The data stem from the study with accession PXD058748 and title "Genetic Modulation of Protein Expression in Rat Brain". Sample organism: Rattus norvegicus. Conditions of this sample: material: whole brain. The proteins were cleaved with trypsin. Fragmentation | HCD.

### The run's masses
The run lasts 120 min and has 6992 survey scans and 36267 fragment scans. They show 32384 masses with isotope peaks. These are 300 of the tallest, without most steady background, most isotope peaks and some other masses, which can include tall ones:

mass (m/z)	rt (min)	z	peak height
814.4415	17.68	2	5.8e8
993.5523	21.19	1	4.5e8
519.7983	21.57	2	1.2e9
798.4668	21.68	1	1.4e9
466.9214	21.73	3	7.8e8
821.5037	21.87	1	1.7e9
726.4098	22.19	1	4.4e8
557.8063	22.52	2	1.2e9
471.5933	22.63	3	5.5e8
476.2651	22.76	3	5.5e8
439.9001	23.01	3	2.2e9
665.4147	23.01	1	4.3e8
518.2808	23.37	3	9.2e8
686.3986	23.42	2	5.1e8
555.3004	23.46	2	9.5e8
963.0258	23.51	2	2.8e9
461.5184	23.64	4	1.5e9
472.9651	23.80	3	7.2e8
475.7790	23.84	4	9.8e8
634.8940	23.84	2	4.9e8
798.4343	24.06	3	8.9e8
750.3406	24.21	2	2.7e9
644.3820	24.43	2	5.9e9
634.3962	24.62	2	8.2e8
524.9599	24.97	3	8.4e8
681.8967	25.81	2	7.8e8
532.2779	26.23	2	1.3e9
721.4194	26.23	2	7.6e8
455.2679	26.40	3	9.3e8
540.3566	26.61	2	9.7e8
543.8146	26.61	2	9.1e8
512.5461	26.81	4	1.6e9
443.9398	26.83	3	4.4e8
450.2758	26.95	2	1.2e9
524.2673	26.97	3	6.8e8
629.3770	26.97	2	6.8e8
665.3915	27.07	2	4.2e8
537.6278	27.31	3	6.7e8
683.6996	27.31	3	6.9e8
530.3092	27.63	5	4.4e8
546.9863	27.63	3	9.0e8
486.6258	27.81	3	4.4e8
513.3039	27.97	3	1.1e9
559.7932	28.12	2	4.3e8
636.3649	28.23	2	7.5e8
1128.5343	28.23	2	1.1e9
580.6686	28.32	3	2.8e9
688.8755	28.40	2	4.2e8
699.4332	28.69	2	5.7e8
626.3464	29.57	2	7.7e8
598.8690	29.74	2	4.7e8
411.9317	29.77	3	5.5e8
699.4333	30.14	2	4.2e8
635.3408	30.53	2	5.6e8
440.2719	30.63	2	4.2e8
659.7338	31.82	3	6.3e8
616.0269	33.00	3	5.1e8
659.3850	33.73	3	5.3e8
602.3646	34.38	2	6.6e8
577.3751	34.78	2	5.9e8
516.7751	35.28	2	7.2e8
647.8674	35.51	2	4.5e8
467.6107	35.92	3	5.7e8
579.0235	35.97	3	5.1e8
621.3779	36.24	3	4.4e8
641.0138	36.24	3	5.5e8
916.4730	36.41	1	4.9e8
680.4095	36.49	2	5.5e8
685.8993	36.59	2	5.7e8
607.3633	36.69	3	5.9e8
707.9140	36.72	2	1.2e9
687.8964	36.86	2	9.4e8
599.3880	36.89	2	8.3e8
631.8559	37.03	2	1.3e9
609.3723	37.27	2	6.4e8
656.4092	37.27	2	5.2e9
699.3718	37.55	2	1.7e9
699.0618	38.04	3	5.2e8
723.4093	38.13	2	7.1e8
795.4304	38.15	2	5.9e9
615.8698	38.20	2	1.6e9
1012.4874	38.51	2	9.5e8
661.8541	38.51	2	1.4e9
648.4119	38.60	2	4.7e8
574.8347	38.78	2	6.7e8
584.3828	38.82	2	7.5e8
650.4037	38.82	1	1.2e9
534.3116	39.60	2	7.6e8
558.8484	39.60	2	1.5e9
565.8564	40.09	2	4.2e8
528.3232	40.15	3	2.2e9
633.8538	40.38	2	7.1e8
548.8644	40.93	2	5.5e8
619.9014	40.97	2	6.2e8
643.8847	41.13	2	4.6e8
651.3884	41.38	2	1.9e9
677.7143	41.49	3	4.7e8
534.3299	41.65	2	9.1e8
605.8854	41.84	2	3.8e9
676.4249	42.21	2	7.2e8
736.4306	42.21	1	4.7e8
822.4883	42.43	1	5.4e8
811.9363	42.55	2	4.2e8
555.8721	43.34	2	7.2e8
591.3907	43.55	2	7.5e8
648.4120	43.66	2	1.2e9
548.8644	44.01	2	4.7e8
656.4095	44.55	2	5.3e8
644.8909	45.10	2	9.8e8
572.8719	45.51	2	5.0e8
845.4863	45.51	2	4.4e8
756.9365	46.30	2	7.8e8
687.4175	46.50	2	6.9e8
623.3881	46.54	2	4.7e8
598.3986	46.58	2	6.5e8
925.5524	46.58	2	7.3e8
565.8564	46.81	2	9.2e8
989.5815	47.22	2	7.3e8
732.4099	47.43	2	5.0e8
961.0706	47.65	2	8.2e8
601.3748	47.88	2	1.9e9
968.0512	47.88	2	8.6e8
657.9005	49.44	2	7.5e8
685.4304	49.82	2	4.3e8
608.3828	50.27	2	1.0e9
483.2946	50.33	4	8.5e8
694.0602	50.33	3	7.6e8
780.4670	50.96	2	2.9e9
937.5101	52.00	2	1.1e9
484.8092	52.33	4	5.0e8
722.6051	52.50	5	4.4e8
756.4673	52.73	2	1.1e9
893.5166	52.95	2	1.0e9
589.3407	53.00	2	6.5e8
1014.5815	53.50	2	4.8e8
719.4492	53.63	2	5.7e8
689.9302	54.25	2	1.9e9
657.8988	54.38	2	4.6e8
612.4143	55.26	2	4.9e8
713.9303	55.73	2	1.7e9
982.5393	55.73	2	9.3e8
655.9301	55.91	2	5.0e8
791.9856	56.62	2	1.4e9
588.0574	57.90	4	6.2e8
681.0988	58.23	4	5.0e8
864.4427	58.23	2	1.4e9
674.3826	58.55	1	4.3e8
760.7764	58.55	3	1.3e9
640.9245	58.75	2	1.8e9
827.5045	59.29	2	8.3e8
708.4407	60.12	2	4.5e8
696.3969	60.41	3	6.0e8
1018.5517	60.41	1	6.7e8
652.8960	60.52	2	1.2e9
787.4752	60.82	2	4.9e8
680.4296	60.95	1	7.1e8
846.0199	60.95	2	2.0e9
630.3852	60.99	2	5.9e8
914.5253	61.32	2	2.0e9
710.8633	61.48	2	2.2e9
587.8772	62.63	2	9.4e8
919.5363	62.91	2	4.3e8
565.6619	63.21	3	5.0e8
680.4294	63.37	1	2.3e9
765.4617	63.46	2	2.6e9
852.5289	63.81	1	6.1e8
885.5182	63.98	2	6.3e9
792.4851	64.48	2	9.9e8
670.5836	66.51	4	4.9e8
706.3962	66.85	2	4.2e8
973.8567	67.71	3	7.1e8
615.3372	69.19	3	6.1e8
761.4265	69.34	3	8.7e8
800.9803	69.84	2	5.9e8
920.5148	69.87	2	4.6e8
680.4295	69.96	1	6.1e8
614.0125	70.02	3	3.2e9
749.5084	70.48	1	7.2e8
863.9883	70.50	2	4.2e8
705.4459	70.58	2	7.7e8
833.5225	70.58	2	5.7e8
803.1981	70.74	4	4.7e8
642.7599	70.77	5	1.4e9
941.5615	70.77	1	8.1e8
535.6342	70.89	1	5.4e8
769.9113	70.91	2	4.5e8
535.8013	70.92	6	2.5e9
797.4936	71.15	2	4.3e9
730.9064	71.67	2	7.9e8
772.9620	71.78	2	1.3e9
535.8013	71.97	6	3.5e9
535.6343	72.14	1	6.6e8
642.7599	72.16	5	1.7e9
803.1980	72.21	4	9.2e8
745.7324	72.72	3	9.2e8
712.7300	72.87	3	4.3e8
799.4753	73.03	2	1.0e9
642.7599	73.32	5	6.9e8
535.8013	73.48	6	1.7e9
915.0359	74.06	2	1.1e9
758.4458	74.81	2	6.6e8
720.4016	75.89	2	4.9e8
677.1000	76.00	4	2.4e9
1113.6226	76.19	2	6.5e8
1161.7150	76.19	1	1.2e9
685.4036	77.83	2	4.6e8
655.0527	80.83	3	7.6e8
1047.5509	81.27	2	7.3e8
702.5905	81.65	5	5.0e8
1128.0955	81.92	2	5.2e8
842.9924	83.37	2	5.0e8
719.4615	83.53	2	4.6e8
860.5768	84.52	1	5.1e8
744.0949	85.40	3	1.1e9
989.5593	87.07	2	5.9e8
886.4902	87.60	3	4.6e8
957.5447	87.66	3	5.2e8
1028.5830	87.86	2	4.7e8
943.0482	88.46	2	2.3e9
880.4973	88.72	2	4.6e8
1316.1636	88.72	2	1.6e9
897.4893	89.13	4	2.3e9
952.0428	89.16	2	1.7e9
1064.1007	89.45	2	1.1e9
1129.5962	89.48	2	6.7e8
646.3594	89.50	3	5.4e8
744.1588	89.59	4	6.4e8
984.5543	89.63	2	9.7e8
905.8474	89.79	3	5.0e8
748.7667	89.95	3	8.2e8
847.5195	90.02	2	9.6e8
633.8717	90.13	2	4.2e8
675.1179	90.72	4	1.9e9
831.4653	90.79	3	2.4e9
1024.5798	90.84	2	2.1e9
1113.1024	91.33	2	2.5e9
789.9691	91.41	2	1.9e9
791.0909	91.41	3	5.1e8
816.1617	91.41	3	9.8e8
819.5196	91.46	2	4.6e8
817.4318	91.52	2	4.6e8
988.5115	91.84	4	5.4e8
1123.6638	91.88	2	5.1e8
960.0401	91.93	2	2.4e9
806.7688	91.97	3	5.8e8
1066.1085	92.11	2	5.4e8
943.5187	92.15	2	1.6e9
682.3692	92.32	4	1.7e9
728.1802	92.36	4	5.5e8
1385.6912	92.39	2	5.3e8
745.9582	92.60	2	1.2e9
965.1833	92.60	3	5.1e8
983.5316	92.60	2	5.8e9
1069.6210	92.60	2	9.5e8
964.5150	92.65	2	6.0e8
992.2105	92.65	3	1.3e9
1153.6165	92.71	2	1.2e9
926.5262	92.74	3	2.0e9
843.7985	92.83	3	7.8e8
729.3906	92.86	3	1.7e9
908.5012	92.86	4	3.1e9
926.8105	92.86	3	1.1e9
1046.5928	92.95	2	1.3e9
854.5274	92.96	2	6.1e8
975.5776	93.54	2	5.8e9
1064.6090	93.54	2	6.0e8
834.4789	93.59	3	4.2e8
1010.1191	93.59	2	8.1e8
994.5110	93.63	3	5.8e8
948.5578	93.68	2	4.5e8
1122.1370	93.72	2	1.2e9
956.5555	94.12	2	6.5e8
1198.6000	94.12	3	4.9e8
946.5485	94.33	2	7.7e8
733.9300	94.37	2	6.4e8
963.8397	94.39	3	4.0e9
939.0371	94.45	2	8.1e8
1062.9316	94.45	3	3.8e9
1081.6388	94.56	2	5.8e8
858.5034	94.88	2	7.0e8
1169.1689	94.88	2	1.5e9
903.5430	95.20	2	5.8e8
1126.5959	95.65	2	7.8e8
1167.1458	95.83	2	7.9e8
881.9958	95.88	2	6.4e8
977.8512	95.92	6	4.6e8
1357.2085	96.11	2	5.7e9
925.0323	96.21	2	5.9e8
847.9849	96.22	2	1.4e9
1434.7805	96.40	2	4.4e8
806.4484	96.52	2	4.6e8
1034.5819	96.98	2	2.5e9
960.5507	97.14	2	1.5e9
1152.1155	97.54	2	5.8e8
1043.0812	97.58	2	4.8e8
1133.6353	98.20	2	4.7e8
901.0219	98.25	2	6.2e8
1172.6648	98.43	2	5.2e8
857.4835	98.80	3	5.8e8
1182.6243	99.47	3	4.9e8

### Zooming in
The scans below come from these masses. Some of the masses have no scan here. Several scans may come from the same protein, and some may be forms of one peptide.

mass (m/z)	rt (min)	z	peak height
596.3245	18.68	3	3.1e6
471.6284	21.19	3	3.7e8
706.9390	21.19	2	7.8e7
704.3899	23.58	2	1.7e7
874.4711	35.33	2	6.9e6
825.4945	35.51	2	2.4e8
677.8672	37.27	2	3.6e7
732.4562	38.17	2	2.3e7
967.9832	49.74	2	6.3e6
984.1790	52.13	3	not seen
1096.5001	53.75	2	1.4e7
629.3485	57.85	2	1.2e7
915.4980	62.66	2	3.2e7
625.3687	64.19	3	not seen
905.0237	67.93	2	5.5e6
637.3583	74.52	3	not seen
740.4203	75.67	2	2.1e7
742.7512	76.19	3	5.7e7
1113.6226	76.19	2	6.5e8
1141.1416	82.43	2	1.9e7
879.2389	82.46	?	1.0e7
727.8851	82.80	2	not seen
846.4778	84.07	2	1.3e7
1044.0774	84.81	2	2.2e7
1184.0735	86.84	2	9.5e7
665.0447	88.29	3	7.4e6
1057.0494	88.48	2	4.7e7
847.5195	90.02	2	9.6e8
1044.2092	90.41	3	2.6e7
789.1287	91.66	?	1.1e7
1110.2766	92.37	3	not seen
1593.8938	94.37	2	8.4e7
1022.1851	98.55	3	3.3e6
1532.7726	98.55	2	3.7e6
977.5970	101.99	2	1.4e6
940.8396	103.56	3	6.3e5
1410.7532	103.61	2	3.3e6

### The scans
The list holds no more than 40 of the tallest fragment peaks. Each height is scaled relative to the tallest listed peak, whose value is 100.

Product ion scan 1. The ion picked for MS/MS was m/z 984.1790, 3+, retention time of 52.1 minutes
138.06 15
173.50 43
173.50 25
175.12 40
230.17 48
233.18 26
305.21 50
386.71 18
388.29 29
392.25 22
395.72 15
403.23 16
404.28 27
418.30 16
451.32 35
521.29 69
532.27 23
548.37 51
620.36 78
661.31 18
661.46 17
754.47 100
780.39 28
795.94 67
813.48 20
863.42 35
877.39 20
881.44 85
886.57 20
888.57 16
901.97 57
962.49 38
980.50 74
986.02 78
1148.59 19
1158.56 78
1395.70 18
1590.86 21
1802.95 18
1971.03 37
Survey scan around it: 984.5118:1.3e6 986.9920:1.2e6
What each peak is: y1 175.12; intact tag 305.21; b1 392.25; y3 403.23; b2 521.29; y4 532.27; b3 620.36; y5 661.31; b4 780.39; y11²⁺ 795.94; int PAPDK(+304.21) 813.48; b5-H2O 863.42; y7 877.39; b5 881.44; y13²⁺ 901.97; b6-H2O 962.49; b6 980.50; y15²⁺ 986.02; b8 1148.59; y10 1158.56; y11 1590.86; y13 1802.95; y15 1971.03
ID: (+304.21)-SEVC(+57.02)TVPAPDK(+304.21)PALSEEEVER (0.99)
Source protein: Eukaryotic translation initiation factor 4 gamma, 3 (Eif4g3, A0A8I6A378)

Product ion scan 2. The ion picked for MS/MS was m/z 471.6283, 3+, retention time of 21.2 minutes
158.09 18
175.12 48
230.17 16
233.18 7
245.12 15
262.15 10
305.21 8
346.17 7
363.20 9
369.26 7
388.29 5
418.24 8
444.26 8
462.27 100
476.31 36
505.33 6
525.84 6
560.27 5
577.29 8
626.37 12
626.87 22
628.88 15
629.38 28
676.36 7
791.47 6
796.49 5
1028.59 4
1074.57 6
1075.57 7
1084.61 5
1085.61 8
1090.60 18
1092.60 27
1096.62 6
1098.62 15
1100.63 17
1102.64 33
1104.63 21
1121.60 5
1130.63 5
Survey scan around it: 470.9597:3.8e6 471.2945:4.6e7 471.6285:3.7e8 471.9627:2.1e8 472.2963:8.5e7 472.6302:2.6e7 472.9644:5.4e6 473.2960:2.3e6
What each peak is: y1-NH3 158.09; y1 175.12; y2-NH3 245.12; y2 262.15; intact tag 305.21; y3-NH3 346.17; y3 363.20; b1²⁺ 369.26; y4-H2O 444.26; y4 462.27; b3²⁺ 476.31; b4²⁺ 525.84; y5-NH3 560.27; y5 577.29; y6 676.36
ID: (+304.21)-K(+304.21)VDVTSR (0.99)
Source protein: Endophilin-A1 (Sh3gl2, O35179)

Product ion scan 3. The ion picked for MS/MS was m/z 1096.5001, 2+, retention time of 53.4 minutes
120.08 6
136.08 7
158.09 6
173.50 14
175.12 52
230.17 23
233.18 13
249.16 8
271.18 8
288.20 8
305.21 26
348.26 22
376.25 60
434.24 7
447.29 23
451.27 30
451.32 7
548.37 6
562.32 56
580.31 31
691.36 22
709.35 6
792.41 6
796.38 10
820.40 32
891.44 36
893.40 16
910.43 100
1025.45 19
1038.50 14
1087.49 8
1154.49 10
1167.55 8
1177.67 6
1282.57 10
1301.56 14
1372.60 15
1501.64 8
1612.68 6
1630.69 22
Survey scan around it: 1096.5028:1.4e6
What each peak is: F immonium 120.08; Y immonium 136.08; y1-NH3 158.09; y1 175.12; y2-NH3 271.18; y2 288.20; intact tag 305.21; a1 348.26; b1 376.25; y3-NH3 434.24; b2 447.29; y3 451.27; b3 562.32; y4 580.31; b4 691.36; y5 709.35; a5 792.41; y6 796.38; b5 820.40; b6 891.44; y7-NH3 893.40; y7 910.43; y8 1025.45; b7 1038.50; prec-H2O²⁺ 1087.49; y9 1154.49; b8 1167.55; b9 1282.57; y10 1301.56; y11 1372.60; y12 1501.64; b12 1612.68; y13 1630.69
ID: (+304.21)-AADEEAFEDNSEEYIR (0.99)
Source protein: Exportin-2 (Cse1l, A0ABK0L107)

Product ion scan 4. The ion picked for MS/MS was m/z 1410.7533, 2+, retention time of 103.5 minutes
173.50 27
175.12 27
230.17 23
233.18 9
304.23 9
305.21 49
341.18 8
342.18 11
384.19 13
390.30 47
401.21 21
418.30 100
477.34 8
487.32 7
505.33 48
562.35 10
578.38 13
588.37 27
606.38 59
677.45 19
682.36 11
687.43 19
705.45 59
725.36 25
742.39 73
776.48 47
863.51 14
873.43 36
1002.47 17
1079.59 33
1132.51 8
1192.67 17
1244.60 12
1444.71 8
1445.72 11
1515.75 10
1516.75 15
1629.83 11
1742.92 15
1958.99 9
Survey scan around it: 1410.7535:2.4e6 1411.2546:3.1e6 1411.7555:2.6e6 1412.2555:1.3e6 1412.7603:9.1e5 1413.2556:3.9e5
What each peak is: y1 175.12; intact tag 305.21; int PPF 342.18; y3-NH3 384.19; a1 390.30; y3 401.21; b1 418.30; a2 477.34; b2-H2O 487.32; b2 505.33; a3 578.38; b3-H2O 588.37; b3 606.38; a4 677.45; b4-H2O 687.43; b4 705.45; y6-NH3 725.36; y6 742.39; b5 776.48; b6 863.51; y7 873.43; y8 1002.47; b8 1079.59; b9 1192.67; y10 1244.60; y12 1444.71; y12 M+1 1445.72; y13 1515.75; y13 M+1 1516.75
ID: (+304.21)-LSTVASTDILATVLEEMPPFPER (0.99)
Source protein: AP-2 complex subunit alpha-2 (Ap2a2, P18484)

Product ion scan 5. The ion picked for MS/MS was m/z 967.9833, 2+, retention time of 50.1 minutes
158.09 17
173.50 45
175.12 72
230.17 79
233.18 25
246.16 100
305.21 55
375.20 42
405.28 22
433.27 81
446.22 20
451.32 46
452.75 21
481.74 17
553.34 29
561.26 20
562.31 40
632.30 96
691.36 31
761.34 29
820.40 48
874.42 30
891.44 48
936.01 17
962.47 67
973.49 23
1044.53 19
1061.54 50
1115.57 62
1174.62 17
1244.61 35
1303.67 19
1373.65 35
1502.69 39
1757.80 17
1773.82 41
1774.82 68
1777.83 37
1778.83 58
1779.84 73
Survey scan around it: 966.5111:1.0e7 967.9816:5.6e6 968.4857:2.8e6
What each peak is: y1-NH3 158.09; y1 175.12; y2 246.16; intact tag 305.21; y3 375.20; a1 405.28; b1 433.27; y5 561.26; b2 562.31; y6 632.30; b3 691.36; y7 761.34; b4 820.40; y8 874.42; b5 891.44; b6 962.47; y9 973.49; y10 1044.53; b7 1061.54; y11 1115.57; b8 1174.62; y12 1244.61; b9 1303.67; y13 1373.65; y14 1502.69
ID: (+304.21)-QEEEAAVLEAGEEAR (0.99)
Source protein: Myosin heavy chain 14 (Myh14, A0A8I6A9A3)

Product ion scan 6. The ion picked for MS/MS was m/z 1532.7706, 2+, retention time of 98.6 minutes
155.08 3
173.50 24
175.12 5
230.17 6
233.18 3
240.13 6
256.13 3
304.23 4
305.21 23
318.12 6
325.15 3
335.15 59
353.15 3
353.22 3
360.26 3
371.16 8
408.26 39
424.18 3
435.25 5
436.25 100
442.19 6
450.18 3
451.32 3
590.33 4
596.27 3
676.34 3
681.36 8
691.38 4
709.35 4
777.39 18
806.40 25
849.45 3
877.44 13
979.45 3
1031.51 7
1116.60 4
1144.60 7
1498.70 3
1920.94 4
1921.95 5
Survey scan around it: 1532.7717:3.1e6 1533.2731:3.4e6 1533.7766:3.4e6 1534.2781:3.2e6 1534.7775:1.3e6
What each peak is: int PG 155.08; y1 175.12; int PAA 240.13; int PGT 256.13; intact tag 305.21; y2-NH3 318.12; y2 335.15; int IPAA 353.22; int PGTD 371.16; a1 408.26; b1 436.25; int PGTDA 442.19; y3 450.18; b3 590.33; y5 676.34; b4 691.38; y6 777.39; b5 806.40; a6 849.45; b6 877.44; y8 979.45; b8 1031.51; a9 1116.60; b9 1144.60; y18 1920.94; y18 M+1 1921.95
ID: (+304.21)-MPGTDAPGIPAALAFGSQVSDTLLDC(+57.02)R (0.99)
Source protein: Dynactin subunit 1 (Dctn1, P28023)

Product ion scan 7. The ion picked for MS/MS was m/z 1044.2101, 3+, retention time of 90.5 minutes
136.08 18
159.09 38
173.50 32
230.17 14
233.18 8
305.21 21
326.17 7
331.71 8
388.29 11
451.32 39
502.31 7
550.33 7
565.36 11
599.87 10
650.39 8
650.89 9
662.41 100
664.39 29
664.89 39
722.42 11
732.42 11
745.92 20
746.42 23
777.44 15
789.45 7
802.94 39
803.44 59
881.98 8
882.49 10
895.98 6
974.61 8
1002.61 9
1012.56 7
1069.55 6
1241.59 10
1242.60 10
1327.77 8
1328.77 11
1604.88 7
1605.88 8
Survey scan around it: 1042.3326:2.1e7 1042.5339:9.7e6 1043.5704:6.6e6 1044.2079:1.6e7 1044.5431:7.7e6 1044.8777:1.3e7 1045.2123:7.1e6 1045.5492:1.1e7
What each peak is: Y immonium 136.08; W immonium 159.09; intact tag 305.21; int PVE 326.17; y3²⁺ 331.71; y1 451.32; b7²⁺ 550.33; y2 565.36; b8²⁺ 599.87; y3 662.41; b9²⁺ 664.39; b9²⁺ M+1 664.89; b10²⁺ 745.92; b10²⁺ M+1 746.42; y4 777.44; b11²⁺ 802.94; b11²⁺ M+1 803.44; b12²⁺ 895.98; a6 974.61; b6 1002.61; y6 1069.55; y8 1241.59; y8 M+1 1242.60; b9 1327.77; b9 M+1 1328.77; b11 1604.88; b11 M+1 1605.88
ID: (+304.21)-LRPISMPVEYNWVGDYEDPNK(+304.21) (0.99)
Source protein: Connector enhancer of kinase suppressor of ras 2 (Cnksr2, Q9Z1T4)

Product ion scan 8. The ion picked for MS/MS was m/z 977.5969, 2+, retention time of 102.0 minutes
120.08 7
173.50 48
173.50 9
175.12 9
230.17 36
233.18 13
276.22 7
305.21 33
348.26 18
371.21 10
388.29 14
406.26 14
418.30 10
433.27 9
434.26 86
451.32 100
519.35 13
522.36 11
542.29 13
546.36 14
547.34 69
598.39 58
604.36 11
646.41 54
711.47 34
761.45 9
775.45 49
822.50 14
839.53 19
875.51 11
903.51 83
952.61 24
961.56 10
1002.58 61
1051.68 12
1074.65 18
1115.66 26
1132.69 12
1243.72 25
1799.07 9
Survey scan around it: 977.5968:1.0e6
What each peak is: F immonium 120.08; intact tag 305.21; a1 406.26; b1 434.26; y1 451.32; a2 519.35; b2 547.34; y2 598.39; b3 646.41; y3 711.47; b4 775.45; y4-NH3 822.50; y4 839.53; a5 875.51; b5 903.51; y5 952.61; b6 1002.58; y6 1051.68; b7 1115.66; b8 1243.72
ID: (+304.21)-EIVEQVIQLFK(+304.21) (0.99)
Source protein: Hydroxylysine kinase (Hykk, A6J4N2)

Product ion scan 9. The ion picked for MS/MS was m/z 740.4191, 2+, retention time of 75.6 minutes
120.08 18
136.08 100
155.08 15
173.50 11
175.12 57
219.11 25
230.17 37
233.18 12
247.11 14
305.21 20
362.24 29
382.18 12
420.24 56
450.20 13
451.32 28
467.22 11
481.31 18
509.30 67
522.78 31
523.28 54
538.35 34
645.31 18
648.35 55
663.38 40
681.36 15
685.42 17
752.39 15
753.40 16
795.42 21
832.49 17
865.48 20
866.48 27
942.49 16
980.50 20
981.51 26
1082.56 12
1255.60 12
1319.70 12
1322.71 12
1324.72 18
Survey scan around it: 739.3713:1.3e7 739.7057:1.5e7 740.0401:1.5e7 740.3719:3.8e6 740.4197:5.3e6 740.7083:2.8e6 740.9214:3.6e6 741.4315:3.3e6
What each peak is: F immonium 120.08; intact tag 305.21; int FFS 382.18; b1 420.24; y1 451.32; y2 538.35; b3 648.35; y3 685.42; b4 795.42; y4 832.49; b5 942.49
ID: (+304.21)-DIDFFSK(+304.21) (0.90); (+304.21)-DVEFFSK(+304.21) (0.05)
Source protein: Similar to CG31653-PA, isoform CRA_a (Bltp3b, A6IFS5)

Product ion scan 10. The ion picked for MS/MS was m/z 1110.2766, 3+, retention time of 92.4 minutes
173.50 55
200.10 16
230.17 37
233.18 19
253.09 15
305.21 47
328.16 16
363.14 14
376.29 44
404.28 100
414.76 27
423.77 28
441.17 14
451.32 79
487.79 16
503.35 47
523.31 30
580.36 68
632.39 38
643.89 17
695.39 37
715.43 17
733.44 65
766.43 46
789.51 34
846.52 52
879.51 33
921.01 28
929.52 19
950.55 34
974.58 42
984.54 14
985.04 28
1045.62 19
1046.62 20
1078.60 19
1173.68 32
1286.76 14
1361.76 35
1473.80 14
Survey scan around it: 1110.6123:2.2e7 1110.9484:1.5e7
What each peak is: int QA 200.10; int HD 253.09; intact tag 305.21; int QAQ 328.16; a1 376.29; b1 404.28; int STHD 441.17; y1 451.32; b2 503.35; y2 580.36; b3 632.39; y3 695.39; b4-H2O 715.43; b4 733.44; y4 766.43; b5 846.52; y5 879.51; y6 950.55; b6 974.58; b15²⁺ 984.54; b15²⁺ M+1 985.04; b7 1045.62; b7 M+1 1046.62; y7 1078.60; b8 1173.68; b9 1286.76; y10 1361.76
ID: (+304.21)-VVETIQAQLLSTHDQPSVQALADEK(+304.21) (0.99)
Source protein: Serine/threonine-protein kinase BRSK1 (Brsk1, B2DD29)

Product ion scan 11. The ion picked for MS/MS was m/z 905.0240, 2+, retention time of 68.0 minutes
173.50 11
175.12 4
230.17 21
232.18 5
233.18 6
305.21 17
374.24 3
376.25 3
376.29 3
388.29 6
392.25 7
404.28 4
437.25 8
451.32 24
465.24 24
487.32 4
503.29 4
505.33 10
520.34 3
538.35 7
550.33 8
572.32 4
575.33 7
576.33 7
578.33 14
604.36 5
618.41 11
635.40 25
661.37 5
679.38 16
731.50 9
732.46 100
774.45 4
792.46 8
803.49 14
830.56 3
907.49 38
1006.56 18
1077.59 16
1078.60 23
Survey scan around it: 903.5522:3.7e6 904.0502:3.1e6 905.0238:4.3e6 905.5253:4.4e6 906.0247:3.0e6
What each peak is: intact tag 305.21; a1 437.25; y1 451.32; b1 465.24; y2-H2O 520.34; y2 538.35; a2 550.33; b2 578.33; y3 635.40; b3-H2O 661.37; b3 679.38; y4 732.46; b4-H2O 774.45; b4 792.46; y5 803.49; b5 907.49; b6 1006.56; b7 1077.59
ID: (+304.21)-C(+57.02)LTIDVAPPSK(+304.21) (0.99)
Source protein: Spliceosome associated factor 3, U4/U6 recycling protein (Sart3, D3ZAS8)

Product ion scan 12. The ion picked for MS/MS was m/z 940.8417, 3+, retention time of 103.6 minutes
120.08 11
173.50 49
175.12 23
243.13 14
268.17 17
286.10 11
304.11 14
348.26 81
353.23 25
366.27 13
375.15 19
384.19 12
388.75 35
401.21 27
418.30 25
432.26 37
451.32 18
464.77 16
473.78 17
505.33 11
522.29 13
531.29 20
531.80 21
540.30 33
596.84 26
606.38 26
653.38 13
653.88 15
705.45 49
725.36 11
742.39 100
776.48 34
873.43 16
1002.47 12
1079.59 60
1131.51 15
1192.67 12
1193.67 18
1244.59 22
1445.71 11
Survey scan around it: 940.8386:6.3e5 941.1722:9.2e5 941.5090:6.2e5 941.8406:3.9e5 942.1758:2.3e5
Same neutral mass as scan 4, at another charge and at about the same time. Shared peaks include scan 4's b8, b9, y1, y3, y6, y7, y8 and y10.
What each peak is: F immonium 120.08; y1 175.12; int LE 243.13; int STD-H2O 286.10; int STD 304.11; int ASTD 375.15; y3-NH3 384.19; y3 401.21; b1 418.30; b2 505.33; b3 606.38; b4 705.45; y6-NH3 725.36; y6 742.39; b5 776.48; y7 873.43; y8 1002.47; b8 1079.59; y9 1131.51; b9 1192.67; y10 1244.59
ID: (+304.21)-LSTVASTDILATVLEEMPPFPER (0.99)
Source protein: AP-2 complex subunit alpha-2 (Ap2a2, P18484)

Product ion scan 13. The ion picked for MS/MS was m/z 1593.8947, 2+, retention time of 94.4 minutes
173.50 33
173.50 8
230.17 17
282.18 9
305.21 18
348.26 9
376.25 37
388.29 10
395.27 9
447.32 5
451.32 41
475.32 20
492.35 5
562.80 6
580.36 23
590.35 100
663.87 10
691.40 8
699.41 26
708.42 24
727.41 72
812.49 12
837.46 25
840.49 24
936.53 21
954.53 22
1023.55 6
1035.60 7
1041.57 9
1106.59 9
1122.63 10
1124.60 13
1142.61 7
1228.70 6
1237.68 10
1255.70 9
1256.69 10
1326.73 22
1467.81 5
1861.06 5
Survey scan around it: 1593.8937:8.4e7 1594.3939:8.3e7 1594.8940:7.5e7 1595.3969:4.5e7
What each peak is: int IAP 282.18; intact tag 305.21; a1 348.26; b1 376.25; int PALI 395.27; a2 447.32; y1 451.32; b2 475.32; y2 580.36; b3 590.35; y3-NH3 691.40; a4 699.41; y3 708.42; b4 727.41; a5 812.49; y4 837.46; b5 840.49; y5 936.53; b6 954.53; b7-H2O 1023.55; y6 1035.60; b7 1041.57; y7 1122.63; b8-H2O 1124.60; b8 1142.61; b9-H2O 1237.68; b9 1255.70; b9 M+1 1256.69; b10 1326.73; y15 1861.06
ID: (+304.21)-AVDHINSTIAPALISSGLSVVEQEK(+304.21) (0.99)
Source protein: Gamma-enolase (Eno2, P07323)

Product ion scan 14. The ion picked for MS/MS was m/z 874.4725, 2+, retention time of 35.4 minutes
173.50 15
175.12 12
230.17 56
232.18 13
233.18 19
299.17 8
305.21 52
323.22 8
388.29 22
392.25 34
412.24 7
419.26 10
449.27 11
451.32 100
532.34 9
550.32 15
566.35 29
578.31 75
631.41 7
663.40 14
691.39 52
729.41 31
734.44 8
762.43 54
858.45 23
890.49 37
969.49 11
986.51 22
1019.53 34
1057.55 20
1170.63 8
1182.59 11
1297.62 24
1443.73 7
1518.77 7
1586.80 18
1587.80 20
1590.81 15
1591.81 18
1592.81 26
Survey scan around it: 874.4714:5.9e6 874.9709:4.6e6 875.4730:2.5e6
What each peak is: intact tag 305.21; b1 392.25; b2 449.27; y1 451.32; a3 550.32; y2 566.35; b3 578.31; a4 663.40; b4 691.39; y3 729.41; a5 734.44; b5 762.43; y4 858.45; b6 890.49; y5-NH3 969.49; y5 986.51; b7 1019.53; y6 1057.55; y7 1170.63; b8 1182.59; b9 1297.62
ID: (+304.21)-SGELAQEYDK(+304.21) (0.99)
Source protein: Structural maintenance of chromosomes protein 1A (Smc1a, Q9Z1M9)

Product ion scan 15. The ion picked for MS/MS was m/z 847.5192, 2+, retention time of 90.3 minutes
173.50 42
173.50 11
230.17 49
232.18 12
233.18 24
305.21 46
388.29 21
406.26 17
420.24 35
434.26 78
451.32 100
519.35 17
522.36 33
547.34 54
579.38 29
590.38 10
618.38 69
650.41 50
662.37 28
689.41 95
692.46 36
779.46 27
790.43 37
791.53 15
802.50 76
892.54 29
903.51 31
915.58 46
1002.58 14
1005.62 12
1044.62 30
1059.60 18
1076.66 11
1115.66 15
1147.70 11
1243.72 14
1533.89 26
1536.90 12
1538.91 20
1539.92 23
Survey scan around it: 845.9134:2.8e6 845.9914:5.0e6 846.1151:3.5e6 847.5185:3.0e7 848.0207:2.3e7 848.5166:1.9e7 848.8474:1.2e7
What each peak is: intact tag 305.21; a1 406.26; b1 434.26; y1 451.32; a2 519.35; b2 547.34; y2 579.38; a3 590.38; b3 618.38; y3 650.41; b4 689.41; y4 779.46; b5 802.50; y5 892.54; b6 915.58; y6 1005.62; b7 1044.62; y7 1076.66; b8 1115.66; y8 1147.70; b9 1243.72
ID: (+304.21)-ELAALLEAQK(+304.21) (0.99)
Source protein: Serine/threonine-protein kinase TAO2 (Taok2, Q9JLS3)
Probable co-eluting peptide: (+304.21)-DLEQLVGIAK(+304.21)/2 at m/z 847.52, with y2 522.36; b3 662.37; y4 692.46; b4 790.43; y5 791.53; b5 903.51; b6 1002.58; b7 1059.60

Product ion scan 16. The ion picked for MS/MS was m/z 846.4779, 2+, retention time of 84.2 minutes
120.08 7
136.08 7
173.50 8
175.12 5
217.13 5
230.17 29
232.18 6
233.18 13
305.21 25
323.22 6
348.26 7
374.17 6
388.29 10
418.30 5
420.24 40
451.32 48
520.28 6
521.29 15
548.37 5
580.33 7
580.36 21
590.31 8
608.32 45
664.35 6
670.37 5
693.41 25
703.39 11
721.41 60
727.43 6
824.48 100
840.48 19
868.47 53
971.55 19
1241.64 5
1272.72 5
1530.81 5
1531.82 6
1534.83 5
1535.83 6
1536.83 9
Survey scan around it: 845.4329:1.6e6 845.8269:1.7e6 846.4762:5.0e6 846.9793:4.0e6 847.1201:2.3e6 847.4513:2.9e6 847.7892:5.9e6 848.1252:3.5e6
What each peak is: F immonium 120.08; intact tag 305.21; int PFE 374.17; b1 420.24; y1 451.32; b2 521.29; a3 580.33; y2 580.36; b3-H2O 590.31; b3 608.32; a4 693.41; b4-H2O 703.39; b4 721.41; y3 727.43; y4 824.48; a5 840.48; b5 868.47; y5 971.55; b8 1241.64; y8 1272.72
ID: (+304.21)-DTSLFPFEK(+304.21) (0.99)
Source protein: Large ribosomal subunit protein mL40 (Mrpl40, P83565)

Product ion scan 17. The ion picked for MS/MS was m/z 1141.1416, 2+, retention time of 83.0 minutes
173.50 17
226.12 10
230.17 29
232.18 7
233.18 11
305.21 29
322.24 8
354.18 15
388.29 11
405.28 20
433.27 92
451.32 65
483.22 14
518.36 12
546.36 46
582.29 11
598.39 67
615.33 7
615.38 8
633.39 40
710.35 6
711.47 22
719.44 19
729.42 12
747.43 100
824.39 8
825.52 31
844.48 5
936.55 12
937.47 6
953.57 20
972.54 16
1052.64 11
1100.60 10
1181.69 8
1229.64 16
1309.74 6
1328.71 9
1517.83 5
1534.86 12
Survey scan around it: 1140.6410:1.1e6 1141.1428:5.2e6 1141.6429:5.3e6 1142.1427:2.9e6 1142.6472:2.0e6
What each peak is: int PQ 226.12; intact tag 305.21; int PQQ 354.18; a1 405.28; b1 433.27; y1 451.32; int PQQE 483.22; a2 518.36; b2 546.36; int PQQEV 582.29; y2 598.39; b3-H2O 615.38; b3 633.39; int PQQEVQ 710.35; y3 711.47; a4 719.44; b4-H2O 729.42; b4 747.43; y4 825.52; b5 844.48; y5-NH3 936.55; y5 953.57; b6 972.54; y6 1052.64; b7 1100.60; y7 1181.69; b8 1229.64; y8 1309.74; b9 1328.71; y10-NH3 1517.83; y10 1534.86
ID: (+304.21)-QLSNPQQEVQNIFK(+304.21) (0.99)
Source protein: AP-2 complex subunit alpha-2 (Ap2a2, P18484)

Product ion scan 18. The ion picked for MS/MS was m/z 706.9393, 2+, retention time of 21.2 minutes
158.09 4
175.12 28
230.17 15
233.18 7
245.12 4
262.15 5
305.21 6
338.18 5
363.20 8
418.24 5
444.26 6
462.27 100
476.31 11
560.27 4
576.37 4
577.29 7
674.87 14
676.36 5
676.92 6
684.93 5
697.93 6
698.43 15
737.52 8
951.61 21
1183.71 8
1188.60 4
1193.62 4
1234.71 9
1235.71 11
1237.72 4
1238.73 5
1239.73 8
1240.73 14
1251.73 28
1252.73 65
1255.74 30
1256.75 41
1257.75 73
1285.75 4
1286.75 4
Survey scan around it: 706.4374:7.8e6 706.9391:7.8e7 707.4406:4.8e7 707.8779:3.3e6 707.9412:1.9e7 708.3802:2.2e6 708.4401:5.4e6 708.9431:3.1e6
Same neutral mass as scan 2, at another charge and at about the same time. Shared peaks include scan 2's y1, y2, y3, y4, y5 and y6.
What each peak is: y1-NH3 158.09; y1 175.12; y2-NH3 245.12; y2 262.15; intact tag 305.21; y3 363.20; y4-H2O 444.26; y4 462.27; y5-NH3 560.27; b5²⁺ 576.37; y5 577.29; y6 676.36; prec-H2O²⁺ 697.93; prec-NH3²⁺ 698.43; b1 737.52; b3 951.61
ID: (+304.21)-K(+304.21)VDVTSR (0.99)
Source protein: Endophilin-A1 (Sh3gl2, O35179)

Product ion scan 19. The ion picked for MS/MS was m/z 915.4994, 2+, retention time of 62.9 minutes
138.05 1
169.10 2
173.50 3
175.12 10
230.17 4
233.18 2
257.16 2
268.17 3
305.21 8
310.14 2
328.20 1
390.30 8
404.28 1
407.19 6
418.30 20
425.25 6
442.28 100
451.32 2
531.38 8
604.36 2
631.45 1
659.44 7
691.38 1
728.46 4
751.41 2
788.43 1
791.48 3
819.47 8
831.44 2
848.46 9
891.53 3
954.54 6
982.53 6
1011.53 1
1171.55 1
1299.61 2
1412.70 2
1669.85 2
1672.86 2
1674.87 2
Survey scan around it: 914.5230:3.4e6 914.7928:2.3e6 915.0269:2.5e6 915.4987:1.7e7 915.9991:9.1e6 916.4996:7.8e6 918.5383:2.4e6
What each peak is: int PA 169.10; y1 175.12; y2-NH3 257.16; int PAV 268.17; intact tag 305.21; int PPD 310.14; y3-NH3 328.20; a1 390.30; int PPPD 407.19; b1 418.30; y4-NH3 425.25; y4 442.28; b2 531.38; a3 631.45; b3 659.44; y7 751.41; a4 791.48; b4 819.47; y8-NH3 831.44; y8 848.46; a5 954.54; b5 982.53; y9 1011.53; y10 1171.55; y11 1299.61; y12 1412.70
ID: (+304.21)-LLQC(+57.02)YPPPDPAVR (0.99)
Source protein: AP-2 complex subunit alpha-2 (Ap2a2, P18484)

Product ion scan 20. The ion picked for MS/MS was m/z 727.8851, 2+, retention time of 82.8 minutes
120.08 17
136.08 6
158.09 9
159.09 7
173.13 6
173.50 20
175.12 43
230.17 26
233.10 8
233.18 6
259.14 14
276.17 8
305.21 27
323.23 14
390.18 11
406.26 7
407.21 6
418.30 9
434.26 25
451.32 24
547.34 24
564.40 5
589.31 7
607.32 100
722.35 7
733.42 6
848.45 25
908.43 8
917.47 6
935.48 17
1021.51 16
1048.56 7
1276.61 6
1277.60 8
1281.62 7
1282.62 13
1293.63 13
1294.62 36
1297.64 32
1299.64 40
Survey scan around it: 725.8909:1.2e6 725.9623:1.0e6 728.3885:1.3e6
What each peak is: y1-NH3 158.09; W immonium 159.09; y1 175.12; int MT 233.10; y2-NH3 259.14; y2 276.17; intact tag 305.21; y3-NH3 390.18; a1 406.26; y3 407.21; b1 434.26; b2 547.34; y5-H2O 589.31; y5 607.32; y6 722.35; b3 733.42; b4 848.45; y7 908.43; b5-H2O 917.47; b5 935.48; y8 1021.51; b6 1048.56
ID: (+304.21)-ELWDSIMTR (0.99)
Source protein: Spliceosome associated factor 3, U4/U6 recycling protein (Sart3, D3ZAS8)

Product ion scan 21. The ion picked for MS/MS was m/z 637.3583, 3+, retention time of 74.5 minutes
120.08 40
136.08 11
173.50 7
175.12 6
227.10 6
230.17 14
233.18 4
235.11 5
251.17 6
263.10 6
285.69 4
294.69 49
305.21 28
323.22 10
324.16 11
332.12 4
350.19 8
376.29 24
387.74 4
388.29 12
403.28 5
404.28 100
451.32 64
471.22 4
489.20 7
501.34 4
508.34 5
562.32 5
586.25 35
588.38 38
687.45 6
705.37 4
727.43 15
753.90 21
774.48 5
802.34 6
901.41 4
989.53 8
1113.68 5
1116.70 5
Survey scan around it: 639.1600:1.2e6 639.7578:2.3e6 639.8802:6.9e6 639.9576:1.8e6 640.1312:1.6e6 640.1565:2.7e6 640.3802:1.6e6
What each peak is: F immonium 120.08; int PE 227.10; int FS 235.11; int FD 263.10; y2²⁺ 294.69; intact tag 305.21; int PPE 324.16; a1 376.29; y4²⁺ 387.74; b1 404.28; y1 451.32; int PPEF 471.22; int PEFD 489.20; b2 501.34; int PPEFD 586.25; y2 588.38; y3 687.45; y9²⁺ 705.37; b4 727.43; y10²⁺ 753.90; y4 774.48; b6 989.53
ID: (+304.21)-VPPEFDFSVHK(+304.21) (0.99)
Source protein: N-alpha-acetyltransferase 35, NatC auxiliary subunit (Naa35, Q6DKG0)

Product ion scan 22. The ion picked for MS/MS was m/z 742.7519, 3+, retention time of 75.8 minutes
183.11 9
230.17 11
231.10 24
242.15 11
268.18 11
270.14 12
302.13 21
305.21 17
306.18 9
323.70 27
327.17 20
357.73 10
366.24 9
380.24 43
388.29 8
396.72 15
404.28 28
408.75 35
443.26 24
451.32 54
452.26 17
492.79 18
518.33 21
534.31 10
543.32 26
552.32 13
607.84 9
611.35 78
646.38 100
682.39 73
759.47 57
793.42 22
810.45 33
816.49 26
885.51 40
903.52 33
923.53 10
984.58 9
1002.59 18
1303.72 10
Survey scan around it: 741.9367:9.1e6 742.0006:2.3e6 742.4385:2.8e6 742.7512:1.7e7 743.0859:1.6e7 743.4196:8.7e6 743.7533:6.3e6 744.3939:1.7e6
What each peak is: int TE 231.10; int QI 242.15; int TEA 302.13; intact tag 305.21; y2²⁺ 306.18; b1 404.28; y1 451.32; b2 518.33; y2 611.35; b3 646.38; y3 682.39; b4 759.47; y4-NH3 793.42; y4 810.45; b5 816.49; b6-H2O 885.51; b6 903.52; y5 923.53; b7-H2O 984.58; b7 1002.59; b10 1303.72
ID: (+304.21)-VNQIGSVTEAIQAC(+57.02)K(+304.21) (0.99)
Source protein: Gamma-enolase (Eno2, P07323)

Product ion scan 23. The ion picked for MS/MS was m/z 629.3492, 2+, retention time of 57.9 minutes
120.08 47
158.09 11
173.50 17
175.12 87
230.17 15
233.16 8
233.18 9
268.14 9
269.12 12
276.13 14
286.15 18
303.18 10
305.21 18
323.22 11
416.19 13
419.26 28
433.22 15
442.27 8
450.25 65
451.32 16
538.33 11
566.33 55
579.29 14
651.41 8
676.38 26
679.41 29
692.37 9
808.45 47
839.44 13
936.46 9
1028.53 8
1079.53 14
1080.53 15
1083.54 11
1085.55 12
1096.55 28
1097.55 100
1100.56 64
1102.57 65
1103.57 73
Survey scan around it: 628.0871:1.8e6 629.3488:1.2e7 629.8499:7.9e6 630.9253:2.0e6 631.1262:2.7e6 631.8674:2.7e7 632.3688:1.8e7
What each peak is: F immonium 120.08; y1-NH3 158.09; y1 175.12; int FQ 276.13; y2-NH3 286.15; y2 303.18; intact tag 305.21; b1 419.26; y3-NH3 433.22; y3 450.25; a2 538.33; b2 566.33; y4 579.29; a3 651.41; b3 679.41; y5 692.37; b4 808.45; y6 839.44
ID: (+304.21)-NFLEFQR (0.99)
Source protein: Calcium uptake protein 1, mitochondrial (Micu1, Q6P6Q9)

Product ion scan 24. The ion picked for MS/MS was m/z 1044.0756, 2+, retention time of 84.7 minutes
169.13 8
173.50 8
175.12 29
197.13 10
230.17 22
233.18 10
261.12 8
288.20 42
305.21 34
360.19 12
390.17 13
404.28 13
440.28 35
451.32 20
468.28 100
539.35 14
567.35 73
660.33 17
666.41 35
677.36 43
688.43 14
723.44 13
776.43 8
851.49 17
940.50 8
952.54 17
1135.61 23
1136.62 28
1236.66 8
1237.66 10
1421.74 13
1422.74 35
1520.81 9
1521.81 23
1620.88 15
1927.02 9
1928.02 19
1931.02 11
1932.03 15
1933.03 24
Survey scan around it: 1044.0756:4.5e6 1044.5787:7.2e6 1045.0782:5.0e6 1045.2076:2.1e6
What each peak is: int PV-CO 169.13; y1 175.12; int PV 197.13; int PY 261.12; y2 288.20; intact tag 305.21; int PVY 360.19; int PYE 390.17; a1 440.28; b1 468.28; a2 539.35; b2 567.35; y5-NH3 660.33; b3 666.41; y5 677.36; b4 723.44; y6 776.43; b5 851.49; b6 952.54; y9 1135.61; y9 M+1 1136.62; y10 1236.66; y10 M+1 1237.66; y12 1421.74; y13 1520.81
ID: (+304.21)-YVVGQTPVYVPYEIR (0.99)
Source protein: Neurofascin (Nfasc, P97685)

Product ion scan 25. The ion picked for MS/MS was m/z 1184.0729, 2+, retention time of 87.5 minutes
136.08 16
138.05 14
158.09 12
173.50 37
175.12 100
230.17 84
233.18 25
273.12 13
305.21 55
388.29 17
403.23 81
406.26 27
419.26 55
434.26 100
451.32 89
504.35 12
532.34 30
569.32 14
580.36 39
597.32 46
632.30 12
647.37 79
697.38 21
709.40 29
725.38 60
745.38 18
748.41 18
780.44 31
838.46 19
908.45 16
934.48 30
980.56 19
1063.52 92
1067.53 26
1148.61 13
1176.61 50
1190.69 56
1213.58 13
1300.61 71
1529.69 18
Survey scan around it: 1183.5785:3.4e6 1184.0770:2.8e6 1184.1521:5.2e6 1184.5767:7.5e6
What each peak is: Y immonium 136.08; y1-NH3 158.09; y1 175.12; y2-NH3 273.12; intact tag 305.21; y3 403.23; a1 406.26; b1 434.26; a2 569.32; b2 597.32; y5 632.30; a3 697.38; b3 725.38; y6 745.38; b4 838.46; y7 908.45; b6 1067.53; y10 1213.58; y11 1300.61; y13 1529.69
ID: (+304.21)-EYQLNDSAAYYLNDLDR (0.99)
Source protein: Guanine nucleotide-binding protein G(t) subunit alpha-3 (Gnat3, P29348) (or a close relative)

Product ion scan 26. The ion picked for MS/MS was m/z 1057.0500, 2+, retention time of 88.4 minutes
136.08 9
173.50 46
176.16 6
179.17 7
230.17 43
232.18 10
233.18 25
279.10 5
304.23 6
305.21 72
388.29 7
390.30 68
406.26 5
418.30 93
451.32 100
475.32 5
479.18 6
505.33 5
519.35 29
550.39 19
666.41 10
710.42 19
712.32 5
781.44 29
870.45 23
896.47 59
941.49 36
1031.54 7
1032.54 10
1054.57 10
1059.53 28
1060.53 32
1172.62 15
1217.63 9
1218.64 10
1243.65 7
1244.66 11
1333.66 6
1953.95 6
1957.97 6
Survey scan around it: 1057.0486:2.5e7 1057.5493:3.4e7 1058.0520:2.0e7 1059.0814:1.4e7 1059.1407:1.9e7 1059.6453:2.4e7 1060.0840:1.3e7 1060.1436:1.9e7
What each peak is: Y immonium 136.08; int DY 279.10; intact tag 305.21; a1 390.30; b1 418.30; y1 451.32; int TFDD 479.18; b2 519.35; y2 550.39; b3 666.41; y3 710.42; b4 781.44; y4 870.45; b5 896.47; y5 941.49; a6 1031.54; y6 1054.57; b6 1059.53; b6 M+1 1060.53; b7 1172.62; y7 1217.63; y7 M+1 1218.64; b8 1243.65
ID: (+304.21)-ITFDDYIAC(+57.02)C(+57.02)VK(+304.21) (0.99)
Source protein: Sorcin (Sri, A0ABK0LNI2)

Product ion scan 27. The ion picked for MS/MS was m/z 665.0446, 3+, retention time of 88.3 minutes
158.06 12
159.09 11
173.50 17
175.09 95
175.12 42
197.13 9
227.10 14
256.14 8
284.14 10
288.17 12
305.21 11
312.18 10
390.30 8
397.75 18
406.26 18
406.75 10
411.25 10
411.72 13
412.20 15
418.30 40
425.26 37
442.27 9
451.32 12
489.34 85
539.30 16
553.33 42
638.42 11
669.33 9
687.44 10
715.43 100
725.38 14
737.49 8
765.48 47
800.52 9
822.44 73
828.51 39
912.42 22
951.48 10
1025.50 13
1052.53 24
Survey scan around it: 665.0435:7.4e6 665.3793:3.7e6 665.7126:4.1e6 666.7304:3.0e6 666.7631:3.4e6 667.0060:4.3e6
What each peak is: W immonium 159.09; y1 175.12; int PE 227.10; int PW-CO 256.14; int PW 284.14; intact tag 305.21; y2 312.18; a1 390.30; y3 411.25; y6²⁺ 411.72; int PWQ 412.20; b1 418.30; b2 489.34; y4 539.30; a4 687.44; b4 715.43; y5 725.38; a5 800.52; y6 822.44; b5 828.51; y7 951.48; y8 1052.53
ID: (+304.21)-LAPELLTEPWQVHR (0.99)
Source protein: Rhomboid domain-containing protein 3 (Rhbdd3, Q642B3)

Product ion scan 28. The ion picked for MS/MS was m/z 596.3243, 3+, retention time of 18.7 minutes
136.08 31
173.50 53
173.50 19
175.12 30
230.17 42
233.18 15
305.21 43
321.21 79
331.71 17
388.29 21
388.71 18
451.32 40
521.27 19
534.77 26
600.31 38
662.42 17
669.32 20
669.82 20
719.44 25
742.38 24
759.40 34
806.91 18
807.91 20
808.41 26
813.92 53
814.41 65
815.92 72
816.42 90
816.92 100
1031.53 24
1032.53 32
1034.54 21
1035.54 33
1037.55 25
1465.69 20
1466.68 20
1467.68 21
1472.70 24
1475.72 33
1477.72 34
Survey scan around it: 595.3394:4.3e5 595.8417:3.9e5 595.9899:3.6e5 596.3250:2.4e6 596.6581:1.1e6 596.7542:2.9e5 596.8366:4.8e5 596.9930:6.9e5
What each peak is: Y immonium 136.08; intact tag 305.21; y3²⁺ 331.71; b4²⁺ 388.71; y1 451.32; b6²⁺ 534.77; y3 662.42; y4 719.44; b4-NH3 759.40
ID: (+304.21)-GREEYEGPNK(+304.21) (0.90)
Source protein: Splicing factor proline and glutamine rich (Sfpq, A0ABZ3NND6)

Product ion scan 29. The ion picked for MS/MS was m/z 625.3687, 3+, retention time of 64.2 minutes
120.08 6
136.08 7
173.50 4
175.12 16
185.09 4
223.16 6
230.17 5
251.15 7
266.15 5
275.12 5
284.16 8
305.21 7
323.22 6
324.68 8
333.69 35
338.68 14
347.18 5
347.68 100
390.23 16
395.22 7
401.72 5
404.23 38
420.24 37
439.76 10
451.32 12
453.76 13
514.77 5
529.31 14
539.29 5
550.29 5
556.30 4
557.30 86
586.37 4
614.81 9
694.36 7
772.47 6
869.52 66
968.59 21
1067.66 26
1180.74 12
What each peak is: y1 175.12; int PS 185.09; int HL-CO 223.16; int HL 251.15; int VPS-H2O 266.15; int HH 275.12; int VPS 284.16; intact tag 305.21; b3-H2O²⁺ 338.68; b3²⁺ 347.68; b4-H2O²⁺ 395.22; b4²⁺ 404.23; b1 420.24; b5²⁺ 453.76; a2 529.31; b2-H2O 539.29; b2 557.30; y5 586.37; b3 694.36; y7 772.47; y8 869.52; y9 968.59; y10 1067.66; y11 1180.74
ID: (+304.21)-DHHLVVPSVLQGLR (0.99)
Source protein: MMS19 nucleotide excision repair protein (Mms19, M0R6T4)

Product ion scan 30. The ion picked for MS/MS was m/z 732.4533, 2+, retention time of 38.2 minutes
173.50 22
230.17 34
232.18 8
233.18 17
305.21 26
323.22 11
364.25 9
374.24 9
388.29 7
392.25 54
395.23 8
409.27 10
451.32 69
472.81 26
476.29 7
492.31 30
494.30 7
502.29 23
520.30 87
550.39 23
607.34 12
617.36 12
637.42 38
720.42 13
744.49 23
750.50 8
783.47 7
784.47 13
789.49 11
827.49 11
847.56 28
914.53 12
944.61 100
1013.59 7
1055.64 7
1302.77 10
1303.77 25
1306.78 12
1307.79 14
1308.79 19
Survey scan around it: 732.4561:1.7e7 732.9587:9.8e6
What each peak is: intact tag 305.21; a1 364.25; b1 392.25; int PPLS 395.23; y1 451.32; y6²⁺ 472.81; a2 492.31; int PPLSV 494.30; b2-H2O 502.29; b2 520.30; y2 550.39; b3 617.36; y3 637.42; y4 750.50; b5 827.49; y5 847.56; b6 914.53; y6 944.61; b7 1013.59; y7-NH3 1055.64
ID: (+304.21)-SQPPLSVK(+304.21) (0.99)
Source protein: Similar to CG31653-PA, isoform CRA_a (Bltp3b, A6IFS5)

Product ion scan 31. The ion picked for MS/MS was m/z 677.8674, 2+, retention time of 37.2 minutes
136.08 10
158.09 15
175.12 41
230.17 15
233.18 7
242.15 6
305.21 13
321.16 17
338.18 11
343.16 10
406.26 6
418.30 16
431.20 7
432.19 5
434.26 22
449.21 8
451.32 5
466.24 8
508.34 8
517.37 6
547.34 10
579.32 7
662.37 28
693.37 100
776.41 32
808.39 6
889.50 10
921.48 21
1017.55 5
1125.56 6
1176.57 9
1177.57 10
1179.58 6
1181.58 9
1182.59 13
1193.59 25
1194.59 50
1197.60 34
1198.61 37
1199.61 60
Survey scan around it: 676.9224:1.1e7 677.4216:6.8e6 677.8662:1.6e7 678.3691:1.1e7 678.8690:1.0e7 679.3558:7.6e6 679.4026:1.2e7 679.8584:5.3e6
What each peak is: Y immonium 136.08; y1-NH3 158.09; y1 175.12; int LQ 242.15; intact tag 305.21; y2-NH3 321.16; y2 338.18; int LDN 343.16; a1 406.26; b1 434.26; y3-NH3 449.21; y3 466.24; b2 547.34; y4 579.32; b3 662.37; y5 693.37; b4 776.41; y6 808.39; b5 889.50; y7 921.48; b6 1017.55
ID: (+304.21)-ELDNLQYR (0.99)
Source protein: Serine/threonine-protein kinase TAO2 (Taok2, Q9JLS3) (or a close relative)

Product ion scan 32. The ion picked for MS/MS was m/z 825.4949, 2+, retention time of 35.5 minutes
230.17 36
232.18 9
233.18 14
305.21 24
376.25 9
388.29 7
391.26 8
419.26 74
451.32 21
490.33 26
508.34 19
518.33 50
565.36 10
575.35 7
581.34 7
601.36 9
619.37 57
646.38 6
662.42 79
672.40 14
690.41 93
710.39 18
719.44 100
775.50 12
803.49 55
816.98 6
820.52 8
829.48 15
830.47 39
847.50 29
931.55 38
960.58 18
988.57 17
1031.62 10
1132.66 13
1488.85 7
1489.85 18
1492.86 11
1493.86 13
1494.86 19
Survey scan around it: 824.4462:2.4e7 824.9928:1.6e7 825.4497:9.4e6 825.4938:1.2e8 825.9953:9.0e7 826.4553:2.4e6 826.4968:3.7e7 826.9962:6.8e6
What each peak is: intact tag 305.21; a1 391.26; b1 419.26; y1 451.32; a2 490.33; y2 508.34; b2 518.33; y3 565.36; b3-H2O 601.36; b3 619.37; y4 662.42; b4-H2O 672.40; b4 690.41; y5 719.44; a5 775.50; b5 803.49; prec-NH3²⁺ 816.98; y6-NH3 830.47; y6 847.50; b6 931.55; y7 960.58; b7 988.57; y8 1031.62; y9 1132.66
ID: (+304.21)-NVTAIQGPGGK(+304.21) (0.99)
Source protein: Isocitrate dehydrogenase [NAD] subunit alpha, mitochondrial (Idh3a, Q99NA5)

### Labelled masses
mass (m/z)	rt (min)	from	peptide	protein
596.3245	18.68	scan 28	(+304.21)-GREEYEGPNK(+304.21)	Sfpq
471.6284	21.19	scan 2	(+304.21)-K(+304.21)VDVTSR	Sh3gl2
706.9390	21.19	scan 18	(+304.21)-K(+304.21)VDVTSR	Sh3gl2
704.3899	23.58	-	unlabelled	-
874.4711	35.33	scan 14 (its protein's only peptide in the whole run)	(+304.21)-SGELAQEYDK(+304.21)	Smc1a (rests on one peptide)
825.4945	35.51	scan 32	(+304.21)-NVTAIQGPGGK(+304.21)	Idh3a
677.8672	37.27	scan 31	(+304.21)-ELDNLQYR	Taok2 (or a close relative)
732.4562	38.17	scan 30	(+304.21)-SQPPLSVK(+304.21)	Bltp3b
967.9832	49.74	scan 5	(+304.21)-QEEEAAVLEAGEEAR	Myh14
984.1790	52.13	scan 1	(+304.21)-SEVC(+57.02)TVPAPDK(+304.21)PALSEEEVER	Eif4g3
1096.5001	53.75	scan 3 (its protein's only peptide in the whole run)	(+304.21)-AADEEAFEDNSEEYIR	Cse1l (rests on one peptide)
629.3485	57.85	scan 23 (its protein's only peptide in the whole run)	(+304.21)-NFLEFQR	Micu1 (rests on one peptide)
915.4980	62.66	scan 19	(+304.21)-LLQC(+57.02)YPPPDPAVR	Ap2a2
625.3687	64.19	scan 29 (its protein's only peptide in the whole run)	(+304.21)-DHHLVVPSVLQGLR	Mms19 (rests on one peptide)
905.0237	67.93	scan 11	(+304.21)-C(+57.02)LTIDVAPPSK(+304.21)	Sart3
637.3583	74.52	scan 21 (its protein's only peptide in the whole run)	(+304.21)-VPPEFDFSVHK(+304.21)	Naa35 (rests on one peptide)
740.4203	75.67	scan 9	(+304.21)-DIDFFSK(+304.21)	Bltp3b
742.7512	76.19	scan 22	(+304.21)-VNQIGSVTEAIQAC(+57.02)K(+304.21)	Eno2
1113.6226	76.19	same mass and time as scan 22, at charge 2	(+304.21)-VNQIGSVTEAIQAC(+57.02)K(+304.21)	Eno2
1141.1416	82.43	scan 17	(+304.21)-QLSNPQQEVQNIFK(+304.21)	Ap2a2
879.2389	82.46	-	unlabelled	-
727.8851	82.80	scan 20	(+304.21)-ELWDSIMTR	Sart3
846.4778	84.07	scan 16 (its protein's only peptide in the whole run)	(+304.21)-DTSLFPFEK(+304.21)	Mrpl40 (rests on one peptide)
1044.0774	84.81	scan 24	(+304.21)-YVVGQTPVYVPYEIR	Nfasc
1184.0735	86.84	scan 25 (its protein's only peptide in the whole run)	(+304.21)-EYQLNDSAAYYLNDLDR	Gnat3 (or a close relative) (rests on one peptide)
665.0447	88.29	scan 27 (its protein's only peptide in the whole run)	(+304.21)-LAPELLTEPWQVHR	Rhbdd3 (rests on one peptide)
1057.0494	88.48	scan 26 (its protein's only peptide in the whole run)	(+304.21)-ITFDDYIAC(+57.02)C(+57.02)VK(+304.21)	Sri (rests on one peptide)
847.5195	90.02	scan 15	(+304.21)-ELAALLEAQK(+304.21)	Taok2
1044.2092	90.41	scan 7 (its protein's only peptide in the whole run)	(+304.21)-LRPISMPVEYNWVGDYEDPNK(+304.21)	Cnksr2 (rests on one peptide)
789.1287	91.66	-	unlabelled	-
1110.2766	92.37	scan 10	(+304.21)-VVETIQAQLLSTHDQPSVQALADEK(+304.21)	Brsk1
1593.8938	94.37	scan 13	(+304.21)-AVDHINSTIAPALISSGLSVVEQEK(+304.21)	Eno2
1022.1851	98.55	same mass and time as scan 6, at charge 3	(+304.21)-MPGTDAPGIPAALAFGSQVSDTLLDC(+57.02)R	Dctn1
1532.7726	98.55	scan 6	(+304.21)-MPGTDAPGIPAALAFGSQVSDTLLDC(+57.02)R	Dctn1
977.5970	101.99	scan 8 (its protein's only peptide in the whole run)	(+304.21)-EIVEQVIQLFK(+304.21)	Hykk (rests on one peptide)
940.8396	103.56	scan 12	(+304.21)-LSTVASTDILATVLEEMPPFPER	Ap2a2
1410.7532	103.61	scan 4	(+304.21)-LSTVASTDILATVLEEMPPFPER	Ap2a2

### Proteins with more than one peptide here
- Scans 4, 12, 17 and 19: 3 peptides of AP-2 complex subunit alpha-2 (Ap2a2, P18484). These scans cover residues 264-276, 585-607 and 842-855 of its 938 residues.
- Scans 9 and 30: 2 peptides of Similar to CG31653-PA, isoform CRA_a (Bltp3b, A6IFS5). These scans cover residues 632-638 and 1077-1084 of its 1467 residues.
- Scans 11 and 20: 2 peptides of Spliceosome associated factor 3, U4/U6 recycling protein (Sart3, D3ZAS8). These scans cover residues 511-519 and 686-696 of its 978 residues.
- Scans 13 and 22: 2 peptides of Gamma-enolase (Eno2, P07323). These scans cover residues 65-89 and 344-358 of its 434 residues.
- Scans 15 and 31: 2 peptides of Serine/threonine-protein kinase TAO2 (Taok2, Q9JLS3). These scans cover residues 303-310 and 577-586 of its 1235 residues. 1 of the peptides could also come from a close relative.